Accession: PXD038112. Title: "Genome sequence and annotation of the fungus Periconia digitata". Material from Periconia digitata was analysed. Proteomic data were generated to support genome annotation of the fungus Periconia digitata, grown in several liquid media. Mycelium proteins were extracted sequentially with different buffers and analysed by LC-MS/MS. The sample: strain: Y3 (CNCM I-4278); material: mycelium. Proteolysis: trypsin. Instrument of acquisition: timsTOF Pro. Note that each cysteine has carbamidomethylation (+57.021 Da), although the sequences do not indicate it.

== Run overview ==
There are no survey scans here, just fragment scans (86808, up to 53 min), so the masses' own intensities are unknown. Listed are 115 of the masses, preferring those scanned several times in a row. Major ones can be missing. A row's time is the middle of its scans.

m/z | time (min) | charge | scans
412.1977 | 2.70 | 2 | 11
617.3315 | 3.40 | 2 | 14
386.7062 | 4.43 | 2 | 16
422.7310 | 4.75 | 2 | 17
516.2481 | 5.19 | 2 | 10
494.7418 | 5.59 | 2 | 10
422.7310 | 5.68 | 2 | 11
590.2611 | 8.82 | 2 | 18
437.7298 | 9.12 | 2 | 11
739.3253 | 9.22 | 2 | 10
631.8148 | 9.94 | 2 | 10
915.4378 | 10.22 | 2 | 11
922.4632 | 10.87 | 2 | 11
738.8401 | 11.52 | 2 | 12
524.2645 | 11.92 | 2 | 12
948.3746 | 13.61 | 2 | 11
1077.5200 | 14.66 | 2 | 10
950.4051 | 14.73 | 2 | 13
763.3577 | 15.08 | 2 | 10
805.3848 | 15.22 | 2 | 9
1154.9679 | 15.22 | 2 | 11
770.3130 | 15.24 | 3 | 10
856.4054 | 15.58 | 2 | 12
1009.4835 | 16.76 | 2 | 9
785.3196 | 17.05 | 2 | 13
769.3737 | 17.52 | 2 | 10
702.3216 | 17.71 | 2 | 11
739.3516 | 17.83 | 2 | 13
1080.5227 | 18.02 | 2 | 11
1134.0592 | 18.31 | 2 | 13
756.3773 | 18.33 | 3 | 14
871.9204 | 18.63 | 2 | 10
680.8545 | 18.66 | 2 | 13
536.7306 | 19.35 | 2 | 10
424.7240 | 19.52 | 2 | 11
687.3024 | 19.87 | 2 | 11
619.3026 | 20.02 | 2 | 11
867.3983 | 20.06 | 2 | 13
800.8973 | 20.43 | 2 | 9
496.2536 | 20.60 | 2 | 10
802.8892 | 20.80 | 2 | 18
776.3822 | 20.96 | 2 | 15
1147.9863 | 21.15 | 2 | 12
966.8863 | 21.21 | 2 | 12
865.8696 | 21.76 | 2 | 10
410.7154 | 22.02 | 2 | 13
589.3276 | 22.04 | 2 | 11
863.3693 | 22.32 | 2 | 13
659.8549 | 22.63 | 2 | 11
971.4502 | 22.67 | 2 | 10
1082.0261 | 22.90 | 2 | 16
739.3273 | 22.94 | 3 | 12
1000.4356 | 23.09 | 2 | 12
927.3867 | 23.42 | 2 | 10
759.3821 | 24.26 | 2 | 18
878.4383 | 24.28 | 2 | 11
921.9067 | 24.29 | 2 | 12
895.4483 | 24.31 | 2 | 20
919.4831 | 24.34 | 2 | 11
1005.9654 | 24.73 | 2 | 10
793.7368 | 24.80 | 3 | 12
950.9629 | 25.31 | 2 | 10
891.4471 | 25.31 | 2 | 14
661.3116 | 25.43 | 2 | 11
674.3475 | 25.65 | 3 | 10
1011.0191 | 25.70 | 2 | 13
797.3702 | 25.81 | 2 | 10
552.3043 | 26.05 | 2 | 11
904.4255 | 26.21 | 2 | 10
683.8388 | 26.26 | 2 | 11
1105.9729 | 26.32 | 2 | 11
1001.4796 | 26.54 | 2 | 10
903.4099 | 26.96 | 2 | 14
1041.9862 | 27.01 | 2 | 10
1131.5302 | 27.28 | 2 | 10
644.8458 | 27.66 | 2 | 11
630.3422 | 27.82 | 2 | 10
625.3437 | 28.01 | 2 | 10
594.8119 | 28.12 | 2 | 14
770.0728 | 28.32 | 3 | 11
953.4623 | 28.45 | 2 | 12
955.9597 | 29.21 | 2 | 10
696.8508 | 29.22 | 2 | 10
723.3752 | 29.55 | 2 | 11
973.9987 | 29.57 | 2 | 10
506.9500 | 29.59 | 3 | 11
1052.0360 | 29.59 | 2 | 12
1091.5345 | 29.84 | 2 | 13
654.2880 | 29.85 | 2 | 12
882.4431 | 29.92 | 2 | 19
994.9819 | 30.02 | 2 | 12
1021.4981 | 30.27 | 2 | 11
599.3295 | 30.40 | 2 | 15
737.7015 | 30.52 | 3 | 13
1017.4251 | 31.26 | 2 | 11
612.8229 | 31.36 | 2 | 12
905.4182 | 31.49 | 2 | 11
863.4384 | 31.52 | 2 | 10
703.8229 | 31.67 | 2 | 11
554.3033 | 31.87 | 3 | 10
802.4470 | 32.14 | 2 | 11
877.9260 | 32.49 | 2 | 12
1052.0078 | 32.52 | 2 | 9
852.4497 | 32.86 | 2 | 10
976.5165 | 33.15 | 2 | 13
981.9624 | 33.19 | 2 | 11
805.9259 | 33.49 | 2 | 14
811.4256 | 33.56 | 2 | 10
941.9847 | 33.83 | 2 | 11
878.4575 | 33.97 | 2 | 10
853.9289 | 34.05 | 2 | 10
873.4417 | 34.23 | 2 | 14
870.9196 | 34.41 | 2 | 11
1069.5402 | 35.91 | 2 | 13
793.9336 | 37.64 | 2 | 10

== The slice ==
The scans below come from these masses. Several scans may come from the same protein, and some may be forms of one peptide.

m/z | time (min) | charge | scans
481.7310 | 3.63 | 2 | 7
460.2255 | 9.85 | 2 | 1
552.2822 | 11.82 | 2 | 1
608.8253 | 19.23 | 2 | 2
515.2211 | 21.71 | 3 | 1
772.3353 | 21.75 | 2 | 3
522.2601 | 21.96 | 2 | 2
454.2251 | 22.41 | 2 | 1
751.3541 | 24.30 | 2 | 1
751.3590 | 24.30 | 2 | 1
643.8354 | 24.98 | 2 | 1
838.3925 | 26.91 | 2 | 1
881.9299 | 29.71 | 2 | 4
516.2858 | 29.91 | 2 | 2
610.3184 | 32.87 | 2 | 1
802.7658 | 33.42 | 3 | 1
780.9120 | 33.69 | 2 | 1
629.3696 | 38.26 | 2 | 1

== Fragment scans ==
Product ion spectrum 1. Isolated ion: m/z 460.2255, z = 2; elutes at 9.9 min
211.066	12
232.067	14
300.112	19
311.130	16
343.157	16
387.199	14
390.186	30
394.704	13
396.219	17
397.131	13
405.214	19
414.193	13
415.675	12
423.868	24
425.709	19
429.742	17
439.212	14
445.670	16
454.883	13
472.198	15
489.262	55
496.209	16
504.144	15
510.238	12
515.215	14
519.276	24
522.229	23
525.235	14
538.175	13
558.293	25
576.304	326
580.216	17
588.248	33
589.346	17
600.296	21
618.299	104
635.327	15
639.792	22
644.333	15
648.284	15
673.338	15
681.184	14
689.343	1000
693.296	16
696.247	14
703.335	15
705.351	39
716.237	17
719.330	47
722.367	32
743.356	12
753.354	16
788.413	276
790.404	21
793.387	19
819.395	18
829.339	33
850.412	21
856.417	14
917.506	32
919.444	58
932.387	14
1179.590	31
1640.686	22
Proposed peptides:
* MVAEVDQK (95%)
Protein: Elongation factor 3 (PDIGIT_LOCUS7130, A0A9W4UFS0)
What each peak is: 489.26 [y4]; 618.30 [y5]; 689.34 [y6]; 788.41 [y7]; 394.70 [y7 2+]; 600.30 [y5-H2O]; 919.44 [precursor]; 343.16 [internal VDQ]; 472.20 [internal EVDQ]

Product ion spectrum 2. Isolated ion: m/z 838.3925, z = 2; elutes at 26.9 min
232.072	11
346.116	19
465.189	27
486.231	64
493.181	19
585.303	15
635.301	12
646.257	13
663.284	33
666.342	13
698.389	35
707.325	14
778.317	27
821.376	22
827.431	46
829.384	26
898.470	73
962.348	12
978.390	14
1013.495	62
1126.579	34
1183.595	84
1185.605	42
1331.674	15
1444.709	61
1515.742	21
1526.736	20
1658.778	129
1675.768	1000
Proposed peptides:
* CANFGLDAELVSHSR (99%)
Protein: Elongation factor 3 (PDIGIT_LOCUS7130, A0A9W4UFS0)
What each peak is: 486.23 [y4]; 585.30 [y5]; 698.39 [y6]; 827.43 [y7]; 898.47 [y8]; 1013.50 [y9]; 1126.58 [y10]; 1183.60 [y11]; 1444.71 [y13]; 1515.74 [y14]; 232.07 [b2]; 346.12 [b3]; 493.18 [b4]; 663.28 [b6]; 778.32 [b7]; 978.39 [b9]; 646.26 [b6-NH3]; 465.19 [a4]; 829.38 [precursor-H2O 2+]; 1675.77 [precursor]

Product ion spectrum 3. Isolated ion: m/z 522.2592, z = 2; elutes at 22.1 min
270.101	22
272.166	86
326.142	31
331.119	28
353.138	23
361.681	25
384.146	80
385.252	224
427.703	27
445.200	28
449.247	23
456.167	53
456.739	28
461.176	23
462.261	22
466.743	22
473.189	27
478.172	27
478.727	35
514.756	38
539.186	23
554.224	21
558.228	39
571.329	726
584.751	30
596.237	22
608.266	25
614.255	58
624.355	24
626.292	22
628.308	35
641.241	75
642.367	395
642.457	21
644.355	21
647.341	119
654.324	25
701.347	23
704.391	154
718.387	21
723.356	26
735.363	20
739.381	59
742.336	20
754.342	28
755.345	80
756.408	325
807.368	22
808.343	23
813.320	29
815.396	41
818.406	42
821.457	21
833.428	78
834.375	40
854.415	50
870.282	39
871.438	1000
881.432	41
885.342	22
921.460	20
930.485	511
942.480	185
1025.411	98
Proposed peptides:
* TADNAWLPR (99%)
Protein: Elongation factor 3 (PDIGIT_LOCUS7130, A0A9W4UFS0)
What each peak is: 272.17 [y2]; 385.25 [y3]; 571.33 [y4]; 642.37 [y5]; 756.41 [y6]; 871.44 [y7]; 942.48 [y8]; 739.38 [y6-NH3]; 854.42 [y7-NH3]; 427.70 [y7-NH3 2+]; 384.15 [b4-H2O]; 456.17 [b5-NH3]; 754.34 [b7-H2O]

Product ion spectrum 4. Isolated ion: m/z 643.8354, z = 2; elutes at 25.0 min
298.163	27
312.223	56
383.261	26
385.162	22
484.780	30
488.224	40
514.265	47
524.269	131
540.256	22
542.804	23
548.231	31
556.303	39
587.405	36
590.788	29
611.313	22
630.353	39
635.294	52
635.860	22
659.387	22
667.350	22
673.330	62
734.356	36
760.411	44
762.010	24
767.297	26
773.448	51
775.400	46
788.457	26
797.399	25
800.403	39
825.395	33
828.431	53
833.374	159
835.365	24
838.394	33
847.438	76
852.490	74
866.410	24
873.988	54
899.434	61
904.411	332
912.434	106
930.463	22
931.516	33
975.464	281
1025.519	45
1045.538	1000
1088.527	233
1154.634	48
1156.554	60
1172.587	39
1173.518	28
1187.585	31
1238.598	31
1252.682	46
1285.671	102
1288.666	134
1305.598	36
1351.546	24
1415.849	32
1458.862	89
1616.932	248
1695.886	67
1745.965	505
Proposed peptides:
* VVLAACSWQRP (99%)
Protein: Elongation factor 3 (PDIGIT_LOCUS7130, A0A9W4UFS0)
What each peak is: 673.33 [y5]; 833.37 [y6]; 904.41 [y7]; 975.46 [y8]; 488.22 [y8 2+]; 1088.53 [y9]; 1187.59 [y10]; 312.22 [b3]; 383.26 [b4]

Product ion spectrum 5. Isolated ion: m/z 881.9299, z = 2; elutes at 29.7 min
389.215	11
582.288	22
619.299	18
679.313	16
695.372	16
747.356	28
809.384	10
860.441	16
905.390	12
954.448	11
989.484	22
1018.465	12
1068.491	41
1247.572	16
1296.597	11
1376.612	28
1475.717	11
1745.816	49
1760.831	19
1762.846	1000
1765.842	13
Proposed peptides:
* PQIQDINFQCSLGSR (90%)
Protein: Elongation factor 3 (PDIGIT_LOCUS7130, A0A9W4UFS0)
What each peak is: 679.31 [y6]; 954.45 [y8]; 1068.49 [y9]; 1296.60 [y11]; 582.29 [b5]; 695.37 [b6]; 1762.85 [precursor]

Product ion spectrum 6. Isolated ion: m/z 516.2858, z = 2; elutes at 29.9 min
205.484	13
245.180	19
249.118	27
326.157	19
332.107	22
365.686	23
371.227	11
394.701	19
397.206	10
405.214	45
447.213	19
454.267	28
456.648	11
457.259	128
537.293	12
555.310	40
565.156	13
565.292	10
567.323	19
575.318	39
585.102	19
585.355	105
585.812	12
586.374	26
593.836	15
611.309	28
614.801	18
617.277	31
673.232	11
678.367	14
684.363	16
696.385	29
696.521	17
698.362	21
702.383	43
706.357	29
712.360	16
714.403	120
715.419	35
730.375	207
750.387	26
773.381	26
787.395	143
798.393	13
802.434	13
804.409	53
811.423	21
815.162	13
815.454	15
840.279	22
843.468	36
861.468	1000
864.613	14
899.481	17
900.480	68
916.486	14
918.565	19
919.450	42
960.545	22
Proposed peptides:
* AVFEKPDIL (99%)
Protein: Elongation factor 3 (PDIGIT_LOCUS7130, A0A9W4UFS0)
What each peak is: 457.26 [y4]; 585.36 [y5]; 714.40 [y6]; 861.47 [y7]; 960.55 [y8]; 575.32 [b5]; 787.40 [b7]; 900.48 [b8]; 696.39 [y6-H2O]; 843.47 [y7-H2O]; 405.21 [internal FEK]; 454.27 [internal KPDI]

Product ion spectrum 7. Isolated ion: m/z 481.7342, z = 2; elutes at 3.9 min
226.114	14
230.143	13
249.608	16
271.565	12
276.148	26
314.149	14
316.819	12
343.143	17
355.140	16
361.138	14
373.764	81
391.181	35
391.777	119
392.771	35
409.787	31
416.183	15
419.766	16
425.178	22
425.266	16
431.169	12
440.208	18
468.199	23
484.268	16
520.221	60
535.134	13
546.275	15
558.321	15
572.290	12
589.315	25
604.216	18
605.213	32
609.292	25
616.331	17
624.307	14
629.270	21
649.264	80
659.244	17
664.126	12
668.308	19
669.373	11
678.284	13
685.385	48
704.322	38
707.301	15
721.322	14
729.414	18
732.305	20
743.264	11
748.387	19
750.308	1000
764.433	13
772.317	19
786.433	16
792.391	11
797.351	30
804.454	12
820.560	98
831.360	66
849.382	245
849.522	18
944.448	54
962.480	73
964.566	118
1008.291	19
Proposed peptides:
* IVTEEDEK (99%)
Protein: Elongation factor 3 (PDIGIT_LOCUS7130, A0A9W4UFS0)
What each peak is: 391.18 [y3]; 520.22 [y4]; 649.26 [y5]; 750.31 [y6]; 849.38 [y7]; 572.29 [b5]; 732.31 [y6-H2O]; 831.36 [y7-H2O]; 416.18 [y7-H2O 2+]

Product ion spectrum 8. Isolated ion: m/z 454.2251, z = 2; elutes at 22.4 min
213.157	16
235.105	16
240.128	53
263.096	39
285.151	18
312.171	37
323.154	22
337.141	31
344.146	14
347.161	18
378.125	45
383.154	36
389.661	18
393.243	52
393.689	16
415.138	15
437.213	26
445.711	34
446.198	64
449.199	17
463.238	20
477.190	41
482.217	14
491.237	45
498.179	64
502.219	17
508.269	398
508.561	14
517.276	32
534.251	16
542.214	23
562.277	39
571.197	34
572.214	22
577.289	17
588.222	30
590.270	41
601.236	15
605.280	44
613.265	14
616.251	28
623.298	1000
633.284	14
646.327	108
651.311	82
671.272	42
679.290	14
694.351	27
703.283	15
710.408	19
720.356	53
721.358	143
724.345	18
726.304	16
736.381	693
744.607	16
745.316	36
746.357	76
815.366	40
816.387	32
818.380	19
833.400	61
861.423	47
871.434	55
Proposed peptides:
* GNLDDFVK (95%)
Protein: Elongation factor 3 (PDIGIT_LOCUS7130, A0A9W4UFS0)
What each peak is: 393.24 [y3]; 508.27 [y4]; 623.30 [y5]; 736.38 [y6]; 285.15 [b3]; 491.24 [y4-NH3]; 605.28 [y5-H2O]; 833.40 [y7-NH3]; 383.15 [b4-NH3]; 498.18 [b5-NH3]; 445.71 [precursor-NH3 2+]; 378.13 [internal DDF]; 477.19 [internal DDFV]

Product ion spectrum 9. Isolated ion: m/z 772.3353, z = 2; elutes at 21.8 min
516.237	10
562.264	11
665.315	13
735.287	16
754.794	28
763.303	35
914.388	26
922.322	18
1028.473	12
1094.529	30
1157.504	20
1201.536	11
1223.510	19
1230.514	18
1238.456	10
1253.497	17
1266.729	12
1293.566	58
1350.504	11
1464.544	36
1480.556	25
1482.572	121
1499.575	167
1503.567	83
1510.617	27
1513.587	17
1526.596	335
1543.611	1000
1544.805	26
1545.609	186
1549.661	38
Proposed peptides:
* SYHELSASDMEFK (60%)
* something unlisted (40%)
Protein: Elongation factor 3 (PDIGIT_LOCUS7130, A0A9W4UFS0), if the peptide is right
What each peak is: 914.39 [y8]; 1293.57 [y11]

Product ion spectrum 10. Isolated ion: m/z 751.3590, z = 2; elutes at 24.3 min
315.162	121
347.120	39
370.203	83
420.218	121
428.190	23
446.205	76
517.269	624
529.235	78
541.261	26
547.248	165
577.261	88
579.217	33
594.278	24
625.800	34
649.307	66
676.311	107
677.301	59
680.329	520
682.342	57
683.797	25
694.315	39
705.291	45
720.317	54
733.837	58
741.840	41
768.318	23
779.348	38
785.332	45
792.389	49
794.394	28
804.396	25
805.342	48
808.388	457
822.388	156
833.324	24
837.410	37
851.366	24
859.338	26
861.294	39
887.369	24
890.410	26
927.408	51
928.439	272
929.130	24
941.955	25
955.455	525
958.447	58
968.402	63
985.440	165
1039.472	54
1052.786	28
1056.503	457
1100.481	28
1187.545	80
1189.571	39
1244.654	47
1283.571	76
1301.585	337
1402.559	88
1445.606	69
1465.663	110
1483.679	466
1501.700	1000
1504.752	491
Proposed peptides:
* VTNMTFQYPGTSR (99%)
Protein: Elongation factor 3 (PDIGIT_LOCUS7130, A0A9W4UFS0)
What each peak is: 420.22 [y4]; 517.27 [y5]; 680.33 [y6]; 808.39 [y7]; 955.46 [y8]; 1056.50 [y9]; 1187.55 [y10]; 594.28 [y10 2+]; 1301.59 [y11]; 315.16 [b3]; 446.21 [b4]; 547.25 [b5]; 694.32 [b6]; 822.39 [b7]; 985.44 [b8]; 1039.47 [y9-NH3]; 1283.57 [y11-H2O]; 428.19 [b4-H2O]; 529.24 [b5-H2O]; 676.31 [b6-H2O]; 677.30 [b6-NH3]; 805.34 [b7-NH3]; 968.40 [b8-NH3]; 1501.70 [precursor]

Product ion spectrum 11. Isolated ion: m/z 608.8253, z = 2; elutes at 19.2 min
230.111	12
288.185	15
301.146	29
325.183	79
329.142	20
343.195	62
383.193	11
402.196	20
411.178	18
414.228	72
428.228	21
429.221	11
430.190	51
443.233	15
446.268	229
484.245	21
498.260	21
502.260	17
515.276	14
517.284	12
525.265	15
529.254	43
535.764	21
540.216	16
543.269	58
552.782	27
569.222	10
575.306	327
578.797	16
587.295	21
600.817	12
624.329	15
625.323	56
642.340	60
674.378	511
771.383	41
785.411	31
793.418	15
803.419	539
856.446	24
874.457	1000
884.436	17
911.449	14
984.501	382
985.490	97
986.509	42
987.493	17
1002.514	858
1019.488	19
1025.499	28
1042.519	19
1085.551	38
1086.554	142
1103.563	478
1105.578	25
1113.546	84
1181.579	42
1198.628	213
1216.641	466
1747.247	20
Proposed peptides:
* ITQAEVEGTLR (99%)
Protein: Elongation factor 3 (PDIGIT_LOCUS7130, A0A9W4UFS0)
What each peak is: 446.27 [y4]; 575.31 [y5]; 674.38 [y6]; 803.42 [y7]; 874.46 [y8]; 1002.51 [y9]; 1103.56 [y10]; 343.20 [b3]; 414.23 [b4]; 543.27 [b5]; 642.34 [b6]; 771.38 [b7]; 785.41 [y7-H2O]; 856.45 [y8-H2O]; 429.22 [y8-NH3 2+]; 984.50 [y9-H2O]; 985.49 [y9-NH3]; 1085.55 [y10-H2O]; 325.18 [b3-H2O]; 525.27 [b5-H2O]; 624.33 [b6-H2O]; 1025.50 [b10-NH3]; 515.28 [a5]; 1216.64 [precursor]; 230.11 [internal TQ]; 301.15 [internal TQA]; 329.14 [internal QAE]; 430.19 [internal TQAE]

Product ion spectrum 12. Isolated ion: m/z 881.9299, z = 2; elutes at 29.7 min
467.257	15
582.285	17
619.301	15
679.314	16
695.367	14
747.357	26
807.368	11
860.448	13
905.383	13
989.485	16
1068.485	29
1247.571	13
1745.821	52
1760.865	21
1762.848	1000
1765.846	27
Same precursor as scan 5 and at about the same time. Recurring here: that scan's b5, b6, y6 and y9.
Proposed peptides:
* PQIQDINFQCSLGSR (90%)
Protein: Elongation factor 3 (PDIGIT_LOCUS7130, A0A9W4UFS0)
What each peak is: 679.31 [y6]; 807.37 [y7]; 1068.49 [y9]; 467.26 [b4]; 582.29 [b5]; 695.37 [b6]; 1762.85 [precursor]

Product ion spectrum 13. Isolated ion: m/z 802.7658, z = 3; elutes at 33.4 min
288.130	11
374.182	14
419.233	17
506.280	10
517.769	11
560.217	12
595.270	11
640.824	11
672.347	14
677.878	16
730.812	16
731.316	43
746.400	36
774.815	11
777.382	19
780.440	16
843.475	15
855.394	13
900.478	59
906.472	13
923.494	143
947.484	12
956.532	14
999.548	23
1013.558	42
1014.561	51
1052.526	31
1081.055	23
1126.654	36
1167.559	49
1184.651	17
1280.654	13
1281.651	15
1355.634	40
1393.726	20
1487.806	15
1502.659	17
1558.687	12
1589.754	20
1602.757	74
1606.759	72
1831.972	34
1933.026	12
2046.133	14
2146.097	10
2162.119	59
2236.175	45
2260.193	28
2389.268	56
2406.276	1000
Against scan 6, the neutral mass is about 1374.72 Da heavier. Recurring here: scan 6's b8. Moved by the same mass: that scan's y4 to 1831.97 (y16 here), y7 to 2236.18 (y19 here).
Proposed peptides:
* AVFEKPDILLLDEPTNHLDVK (99%)
Protein: Elongation factor 3 (PDIGIT_LOCUS7130, A0A9W4UFS0)
What each peak is: 923.49 [y8]; 1052.53 [y9]; 1167.56 [y10]; 1280.65 [y11]; 640.82 [y11 2+]; 1393.73 [y12]; 1831.97 [y16]; 2236.18 [y19]; 900.48 [b8]; 1013.56 [b9]; 1126.65 [b10]; 677.88 [b12 2+]; 1933.03 [b17]; 1081.06 [b19 2+]; 2260.19 [b20]; 906.47 [y8-NH3]; 517.77 [y9-H2O 2+]; 1014.56 [b18-H2O 2+]; 2406.28 [precursor]; 1281.65 [y11 iso1]

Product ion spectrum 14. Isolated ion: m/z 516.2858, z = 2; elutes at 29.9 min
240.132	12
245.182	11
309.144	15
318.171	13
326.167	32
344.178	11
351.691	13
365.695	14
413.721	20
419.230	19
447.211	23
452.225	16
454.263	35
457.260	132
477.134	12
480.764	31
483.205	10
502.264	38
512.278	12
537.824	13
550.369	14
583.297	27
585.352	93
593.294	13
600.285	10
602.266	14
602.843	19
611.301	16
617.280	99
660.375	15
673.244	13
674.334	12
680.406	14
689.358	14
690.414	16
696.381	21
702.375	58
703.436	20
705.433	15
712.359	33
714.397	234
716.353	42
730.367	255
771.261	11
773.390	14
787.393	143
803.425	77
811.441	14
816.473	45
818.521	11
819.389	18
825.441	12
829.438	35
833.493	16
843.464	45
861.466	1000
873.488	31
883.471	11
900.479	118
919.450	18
The same precursor as scan 6 and at about the same time. The peaks in common include that scan's b7, b8, y4, y5, y6 and y7.
Proposed peptides:
* AVFEKPDIL (99%)
Protein: Elongation factor 3 (PDIGIT_LOCUS7130, A0A9W4UFS0)
What each peak is: 245.18 [y2]; 457.26 [y4]; 585.35 [y5]; 714.40 [y6]; 861.47 [y7]; 480.76 [y8 2+]; 447.21 [b4]; 787.39 [b7]; 900.48 [b8]; 696.38 [y6-H2O]; 843.46 [y7-H2O]; 326.17 [internal PDI]; 454.26 [internal KPDI]; 502.26 [internal FEKP]

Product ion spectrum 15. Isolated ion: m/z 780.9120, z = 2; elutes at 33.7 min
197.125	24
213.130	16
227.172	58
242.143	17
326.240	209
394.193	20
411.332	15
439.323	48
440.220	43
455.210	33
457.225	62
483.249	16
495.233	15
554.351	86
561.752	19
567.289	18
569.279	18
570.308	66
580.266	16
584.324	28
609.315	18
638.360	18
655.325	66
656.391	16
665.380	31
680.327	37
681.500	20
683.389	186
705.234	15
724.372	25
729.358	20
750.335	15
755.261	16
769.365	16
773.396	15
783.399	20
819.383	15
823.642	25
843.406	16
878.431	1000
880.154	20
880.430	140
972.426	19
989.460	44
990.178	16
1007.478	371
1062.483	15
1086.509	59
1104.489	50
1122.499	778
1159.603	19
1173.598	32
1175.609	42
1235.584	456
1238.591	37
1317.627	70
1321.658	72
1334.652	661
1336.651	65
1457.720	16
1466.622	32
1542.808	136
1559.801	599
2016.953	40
Proposed peptides:
* LIVLDEPTNYLDR (99%)
Protein: Elongation factor 3 (PDIGIT_LOCUS7130, A0A9W4UFS0)
What each peak is: 680.33 [y5]; 878.43 [y7]; 1007.48 [y8]; 1122.50 [y9]; 561.75 [y9 2+]; 1235.58 [y10]; 1334.65 [y11]; 724.37 [y12 2+]; 227.17 [b2]; 326.24 [b3]; 439.32 [b4]; 554.35 [b5]; 683.39 [b6]; 989.46 [y8-H2O]; 495.23 [y8-H2O 2+]; 1104.49 [y9-H2O]; 1317.63 [y11-NH3]; 665.38 [b6-H2O]; 411.33 [a4]; 455.21 [internal LDEP]; 457.23 [internal VLDE]

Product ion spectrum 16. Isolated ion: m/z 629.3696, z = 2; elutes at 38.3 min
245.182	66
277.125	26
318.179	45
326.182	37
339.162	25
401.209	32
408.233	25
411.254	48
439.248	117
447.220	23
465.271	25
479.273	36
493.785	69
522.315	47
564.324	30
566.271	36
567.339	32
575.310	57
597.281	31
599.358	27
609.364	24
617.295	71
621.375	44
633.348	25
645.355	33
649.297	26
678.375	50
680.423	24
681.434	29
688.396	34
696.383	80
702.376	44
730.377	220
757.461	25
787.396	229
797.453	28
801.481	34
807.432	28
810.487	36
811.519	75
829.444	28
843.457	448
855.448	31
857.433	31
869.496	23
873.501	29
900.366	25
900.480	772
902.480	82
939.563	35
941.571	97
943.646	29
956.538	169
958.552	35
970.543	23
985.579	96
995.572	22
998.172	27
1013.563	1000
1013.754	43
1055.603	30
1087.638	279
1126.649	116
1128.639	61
Against scan 6, this peptide measures about 226.17 Da heavier. Shared peaks include that scan's b5, b7 and b8. Shifted by that mass: that scan's y5 to 811.52 (y7 here), y7 to 1087.64 (y9 here).
Proposed peptides:
* AVFEKPDILLL (99%)
Protein: Elongation factor 3 (PDIGIT_LOCUS7130, A0A9W4UFS0)
What each peak is: 245.18 [y2]; 811.52 [y7]; 1087.64 [y9]; 318.18 [b3]; 447.22 [b4]; 575.31 [b5]; 787.40 [b7]; 900.48 [b8]; 1013.56 [b9]; 1126.65 [b10]; 995.57 [b9-H2O]

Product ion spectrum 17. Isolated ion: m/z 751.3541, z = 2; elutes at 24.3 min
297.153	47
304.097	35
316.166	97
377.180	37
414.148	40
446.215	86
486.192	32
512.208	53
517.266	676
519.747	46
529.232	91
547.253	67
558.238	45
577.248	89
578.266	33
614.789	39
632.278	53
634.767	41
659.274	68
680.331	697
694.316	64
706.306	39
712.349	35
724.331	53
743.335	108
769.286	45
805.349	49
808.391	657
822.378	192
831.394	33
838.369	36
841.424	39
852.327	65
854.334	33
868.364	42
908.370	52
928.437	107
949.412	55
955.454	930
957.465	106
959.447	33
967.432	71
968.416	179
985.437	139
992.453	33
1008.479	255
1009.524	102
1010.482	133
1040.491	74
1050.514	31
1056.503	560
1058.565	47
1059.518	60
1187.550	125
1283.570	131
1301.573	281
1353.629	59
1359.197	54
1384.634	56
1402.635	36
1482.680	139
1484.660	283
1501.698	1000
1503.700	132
Same precursor as scan 10 and at about the same time. The peaks in common include that scan's b8, y5, y6, y7, y8, y9, y10 and y11.
Proposed peptides:
* VTNMTFQYPGTSR (99%)
Protein: Elongation factor 3 (PDIGIT_LOCUS7130, A0A9W4UFS0)
What each peak is: 517.27 [y5]; 680.33 [y6]; 808.39 [y7]; 955.45 [y8]; 1056.50 [y9]; 1187.55 [y10]; 1301.57 [y11]; 1402.64 [y12]; 547.25 [b5]; 694.32 [b6]; 822.38 [b7]; 985.44 [b8]; 519.75 [y9-H2O 2+]; 1283.57 [y11-H2O]; 1384.63 [y12-H2O]; 297.15 [b3-H2O]; 529.23 [b5-H2O]; 805.35 [b7-NH3]; 967.43 [b8-H2O]; 968.42 [b8-NH3]; 1501.70 [precursor]; 377.18 [internal TFQ]

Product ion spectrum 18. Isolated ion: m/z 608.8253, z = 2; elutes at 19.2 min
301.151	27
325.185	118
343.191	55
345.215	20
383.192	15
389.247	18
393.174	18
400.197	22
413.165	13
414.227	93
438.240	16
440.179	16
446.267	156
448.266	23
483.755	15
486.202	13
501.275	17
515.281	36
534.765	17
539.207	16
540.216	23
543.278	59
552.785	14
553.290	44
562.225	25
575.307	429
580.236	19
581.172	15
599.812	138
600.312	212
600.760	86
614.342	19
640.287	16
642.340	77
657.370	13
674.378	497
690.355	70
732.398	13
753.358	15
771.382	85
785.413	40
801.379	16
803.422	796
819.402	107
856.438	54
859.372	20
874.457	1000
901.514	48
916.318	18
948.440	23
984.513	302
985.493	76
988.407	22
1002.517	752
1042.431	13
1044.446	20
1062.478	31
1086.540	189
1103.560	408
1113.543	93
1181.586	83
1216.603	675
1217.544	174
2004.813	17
Same precursor as scan 11 and at about the same time. Shared peaks include scan 11's b7, y4, y5, y6, y7, y8, y9 and y10.
Proposed peptides:
* ITQAEVEGTLR (99%)
Protein: Elongation factor 3 (PDIGIT_LOCUS7130, A0A9W4UFS0)
What each peak is: 389.25 [y3]; 446.27 [y4]; 575.31 [y5]; 674.38 [y6]; 803.42 [y7]; 874.46 [y8]; 1002.52 [y9]; 1103.56 [y10]; 343.19 [b3]; 414.23 [b4]; 543.28 [b5]; 642.34 [b6]; 771.38 [b7]; 785.41 [y7-H2O]; 856.44 [y8-H2O]; 984.51 [y9-H2O]; 985.49 [y9-NH3]; 1086.54 [y10-NH3]; 325.19 [b3-H2O]; 753.36 [b7-H2O]; 515.28 [a5]; 614.34 [a6]; 599.81 [precursor-H2O 2+]; 600.31 [precursor-NH3 2+]

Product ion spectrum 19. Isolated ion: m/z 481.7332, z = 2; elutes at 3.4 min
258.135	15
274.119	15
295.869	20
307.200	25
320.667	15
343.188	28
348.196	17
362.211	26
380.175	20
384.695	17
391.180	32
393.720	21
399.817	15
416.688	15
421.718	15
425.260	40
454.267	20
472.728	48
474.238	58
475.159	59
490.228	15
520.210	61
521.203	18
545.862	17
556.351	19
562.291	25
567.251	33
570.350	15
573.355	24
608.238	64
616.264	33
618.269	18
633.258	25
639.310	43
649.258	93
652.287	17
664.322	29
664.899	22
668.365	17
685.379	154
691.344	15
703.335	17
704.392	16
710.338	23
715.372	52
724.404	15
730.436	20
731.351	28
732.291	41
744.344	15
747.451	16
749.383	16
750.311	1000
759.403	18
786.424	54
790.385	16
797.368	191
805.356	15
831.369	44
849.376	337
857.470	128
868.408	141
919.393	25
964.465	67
The same precursor as scan 7 and at about the same time. Recurring here: that scan's y3, y5, y6 and y7.
Proposed peptides:
* IVTEEDEK (90%)
Protein: Elongation factor 3 (PDIGIT_LOCUS7130, A0A9W4UFS0)
What each peak is: 391.18 [y3]; 649.26 [y5]; 750.31 [y6]; 849.38 [y7]; 732.29 [y6-H2O]; 831.37 [y7-H2O]; 416.69 [y7-NH3 2+]; 472.73 [precursor-H2O 2+]

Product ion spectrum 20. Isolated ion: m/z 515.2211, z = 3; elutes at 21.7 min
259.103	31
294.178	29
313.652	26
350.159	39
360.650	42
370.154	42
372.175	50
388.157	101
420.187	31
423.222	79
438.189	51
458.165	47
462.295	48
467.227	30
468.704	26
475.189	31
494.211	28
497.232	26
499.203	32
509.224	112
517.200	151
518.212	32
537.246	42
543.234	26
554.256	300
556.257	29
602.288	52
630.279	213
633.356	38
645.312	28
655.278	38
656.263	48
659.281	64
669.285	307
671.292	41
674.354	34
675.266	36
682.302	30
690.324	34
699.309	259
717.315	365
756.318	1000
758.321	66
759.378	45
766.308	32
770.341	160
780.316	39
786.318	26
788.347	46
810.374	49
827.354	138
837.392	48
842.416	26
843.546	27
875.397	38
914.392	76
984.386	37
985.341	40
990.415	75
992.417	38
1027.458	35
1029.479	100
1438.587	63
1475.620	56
Proposed peptides:
* SYHELSASDMEFK (99%)
Protein: Elongation factor 3 (PDIGIT_LOCUS7130, A0A9W4UFS0)
What each peak is: 294.18 [y2]; 423.22 [y3]; 554.26 [y4]; 669.29 [y5]; 756.32 [y6]; 827.35 [y7]; 914.39 [y8]; 1027.46 [y9]; 388.16 [b3]; 517.20 [b4]; 259.10 [b4 2+]; 630.28 [b5]; 717.32 [b6]; 788.35 [b7]; 875.40 [b8]; 438.19 [b8 2+]; 990.42 [b9]; 537.25 [y4-NH3]; 370.15 [b3-H2O]; 699.31 [b6-H2O]; 350.16 [b6-H2O 2+]; 770.34 [b7-H2O]; 602.29 [a5]; 509.22 [precursor-H2O 3+]

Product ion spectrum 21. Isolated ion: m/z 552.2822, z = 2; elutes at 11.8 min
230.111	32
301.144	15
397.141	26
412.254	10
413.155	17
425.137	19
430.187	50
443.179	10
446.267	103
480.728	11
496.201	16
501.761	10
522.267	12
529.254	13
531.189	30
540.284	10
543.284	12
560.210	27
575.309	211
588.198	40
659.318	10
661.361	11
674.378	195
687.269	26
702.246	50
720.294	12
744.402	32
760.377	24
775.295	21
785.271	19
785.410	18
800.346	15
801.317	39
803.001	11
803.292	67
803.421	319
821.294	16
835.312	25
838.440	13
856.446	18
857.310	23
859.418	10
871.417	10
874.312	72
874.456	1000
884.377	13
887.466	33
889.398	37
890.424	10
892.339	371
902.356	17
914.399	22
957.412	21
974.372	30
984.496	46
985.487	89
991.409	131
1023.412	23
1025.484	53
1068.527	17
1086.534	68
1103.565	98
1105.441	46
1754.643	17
Relative to scan 11, the neutral mass is about 113.09 Da lighter. The peaks in common include scan 11's y4, y5, y6, y7 and y8. Shifted by that mass: scan 11's b3 to 230.11 (b2 here), b4 to 301.14 (b3 here), b5 to 430.19 (b4 here), b6 to 529.25 (b5 here).
Proposed peptides:
* TQAEVEGTLR (99%)
Protein: Elongation factor 3 (PDIGIT_LOCUS7130, A0A9W4UFS0)
What each peak is: 446.27 [y4]; 575.31 [y5]; 674.38 [y6]; 803.42 [y7]; 874.46 [y8]; 501.76 [y9 2+]; 230.11 [b2]; 301.14 [b3]; 430.19 [b4]; 529.25 [b5]; 785.41 [y7-H2O]; 856.45 [y8-H2O]; 984.50 [y9-H2O]; 985.49 [y9-NH3]; 543.28 [precursor-H2O 2+]; 1103.57 [precursor]

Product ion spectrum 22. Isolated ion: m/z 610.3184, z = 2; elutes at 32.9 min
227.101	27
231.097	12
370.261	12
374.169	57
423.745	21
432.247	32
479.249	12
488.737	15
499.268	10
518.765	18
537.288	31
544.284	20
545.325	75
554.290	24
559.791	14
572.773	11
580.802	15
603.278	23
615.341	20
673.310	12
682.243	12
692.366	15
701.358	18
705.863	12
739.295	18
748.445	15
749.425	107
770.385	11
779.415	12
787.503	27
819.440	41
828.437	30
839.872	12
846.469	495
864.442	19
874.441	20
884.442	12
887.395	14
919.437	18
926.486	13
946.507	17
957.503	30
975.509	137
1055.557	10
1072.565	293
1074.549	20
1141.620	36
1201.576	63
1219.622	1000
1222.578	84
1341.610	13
Proposed peptides:
* FPEPGFLEGVK (99%)
Protein: Elongation factor 3 (PDIGIT_LOCUS7130, A0A9W4UFS0)
What each peak is: 432.25 [y4]; 545.33 [y5]; 749.43 [y7]; 846.47 [y8]; 423.75 [y8 2+]; 975.51 [y9]; 1072.57 [y10]; 374.17 [b3]; 957.50 [y9-H2O]; 479.25 [y9-H2O 2+]; 1055.56 [y10-NH3]; 770.39 [b7-H2O]; 227.10 [internal PE]

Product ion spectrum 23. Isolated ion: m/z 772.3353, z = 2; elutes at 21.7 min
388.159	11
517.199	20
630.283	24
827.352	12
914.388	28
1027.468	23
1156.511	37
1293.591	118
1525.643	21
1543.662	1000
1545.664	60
The same neutral mass as scan 20, at another charge and at about the same time. Recurring here: that scan's b3, b4, b5, y7, y8 and y9.
Proposed peptides:
* SYHELSASDMEFK (90%)
Protein: Elongation factor 3 (PDIGIT_LOCUS7130, A0A9W4UFS0)
What each peak is: 827.35 [y7]; 914.39 [y8]; 1027.47 [y9]; 1156.51 [y10]; 388.16 [b3]; 517.20 [b4]; 630.28 [b5]; 1543.66 [precursor]

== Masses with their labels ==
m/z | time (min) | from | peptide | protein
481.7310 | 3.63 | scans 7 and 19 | IVTEEDEK | Elongation factor 3 (A0A9W4UFS0)
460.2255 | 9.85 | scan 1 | MVAEVDQK | Elongation factor 3 (A0A9W4UFS0)
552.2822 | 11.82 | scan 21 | TQAEVEGTLR | Elongation factor 3 (A0A9W4UFS0)
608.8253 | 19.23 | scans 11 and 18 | ITQAEVEGTLR | Elongation factor 3 (A0A9W4UFS0)
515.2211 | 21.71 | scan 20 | SYHELSASDMEFK | Elongation factor 3 (A0A9W4UFS0)
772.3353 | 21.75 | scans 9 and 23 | SYHELSASDMEFK | Elongation factor 3 (A0A9W4UFS0)
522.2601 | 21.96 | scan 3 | TADNAWLPR | Elongation factor 3 (A0A9W4UFS0)
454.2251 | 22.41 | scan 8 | GNLDDFVK | Elongation factor 3 (A0A9W4UFS0)
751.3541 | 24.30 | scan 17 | VTNMTFQYPGTSR | Elongation factor 3 (A0A9W4UFS0)
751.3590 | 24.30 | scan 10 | VTNMTFQYPGTSR | Elongation factor 3 (A0A9W4UFS0)
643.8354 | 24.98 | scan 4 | VVLAACSWQRP | Elongation factor 3 (A0A9W4UFS0)
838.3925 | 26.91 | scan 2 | CANFGLDAELVSHSR | Elongation factor 3 (A0A9W4UFS0)
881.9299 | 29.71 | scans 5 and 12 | PQIQDINFQCSLGSR | Elongation factor 3 (A0A9W4UFS0)
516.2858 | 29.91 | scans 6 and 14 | AVFEKPDIL | Elongation factor 3 (A0A9W4UFS0)
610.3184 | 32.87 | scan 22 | FPEPGFLEGVK | Elongation factor 3 (A0A9W4UFS0)
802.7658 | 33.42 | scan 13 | AVFEKPDILLLDEPTNHLDVK | Elongation factor 3 (A0A9W4UFS0)
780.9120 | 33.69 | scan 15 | LIVLDEPTNYLDR | Elongation factor 3 (A0A9W4UFS0)
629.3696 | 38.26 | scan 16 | AVFEKPDILLL | Elongation factor 3 (A0A9W4UFS0)

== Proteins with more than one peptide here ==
- Scans 1, 2, 3, 4, 5, 6, 7, 8, 10, 11, 12, 13, 14, 15, 16, 17, 18, 19, 20, 21, 22 and 23: 16 peptides of Elongation factor 3 (PDIGIT_LOCUS7130, A0A9W4UFS0). These scans cover residues 536-546, 575-595, 641-648, 655-678, 687-714, 793-800, 852-860, 870-877, 897-911, 923-933 and 935-947 of its 1060 residues. Scan 9 may belong here too.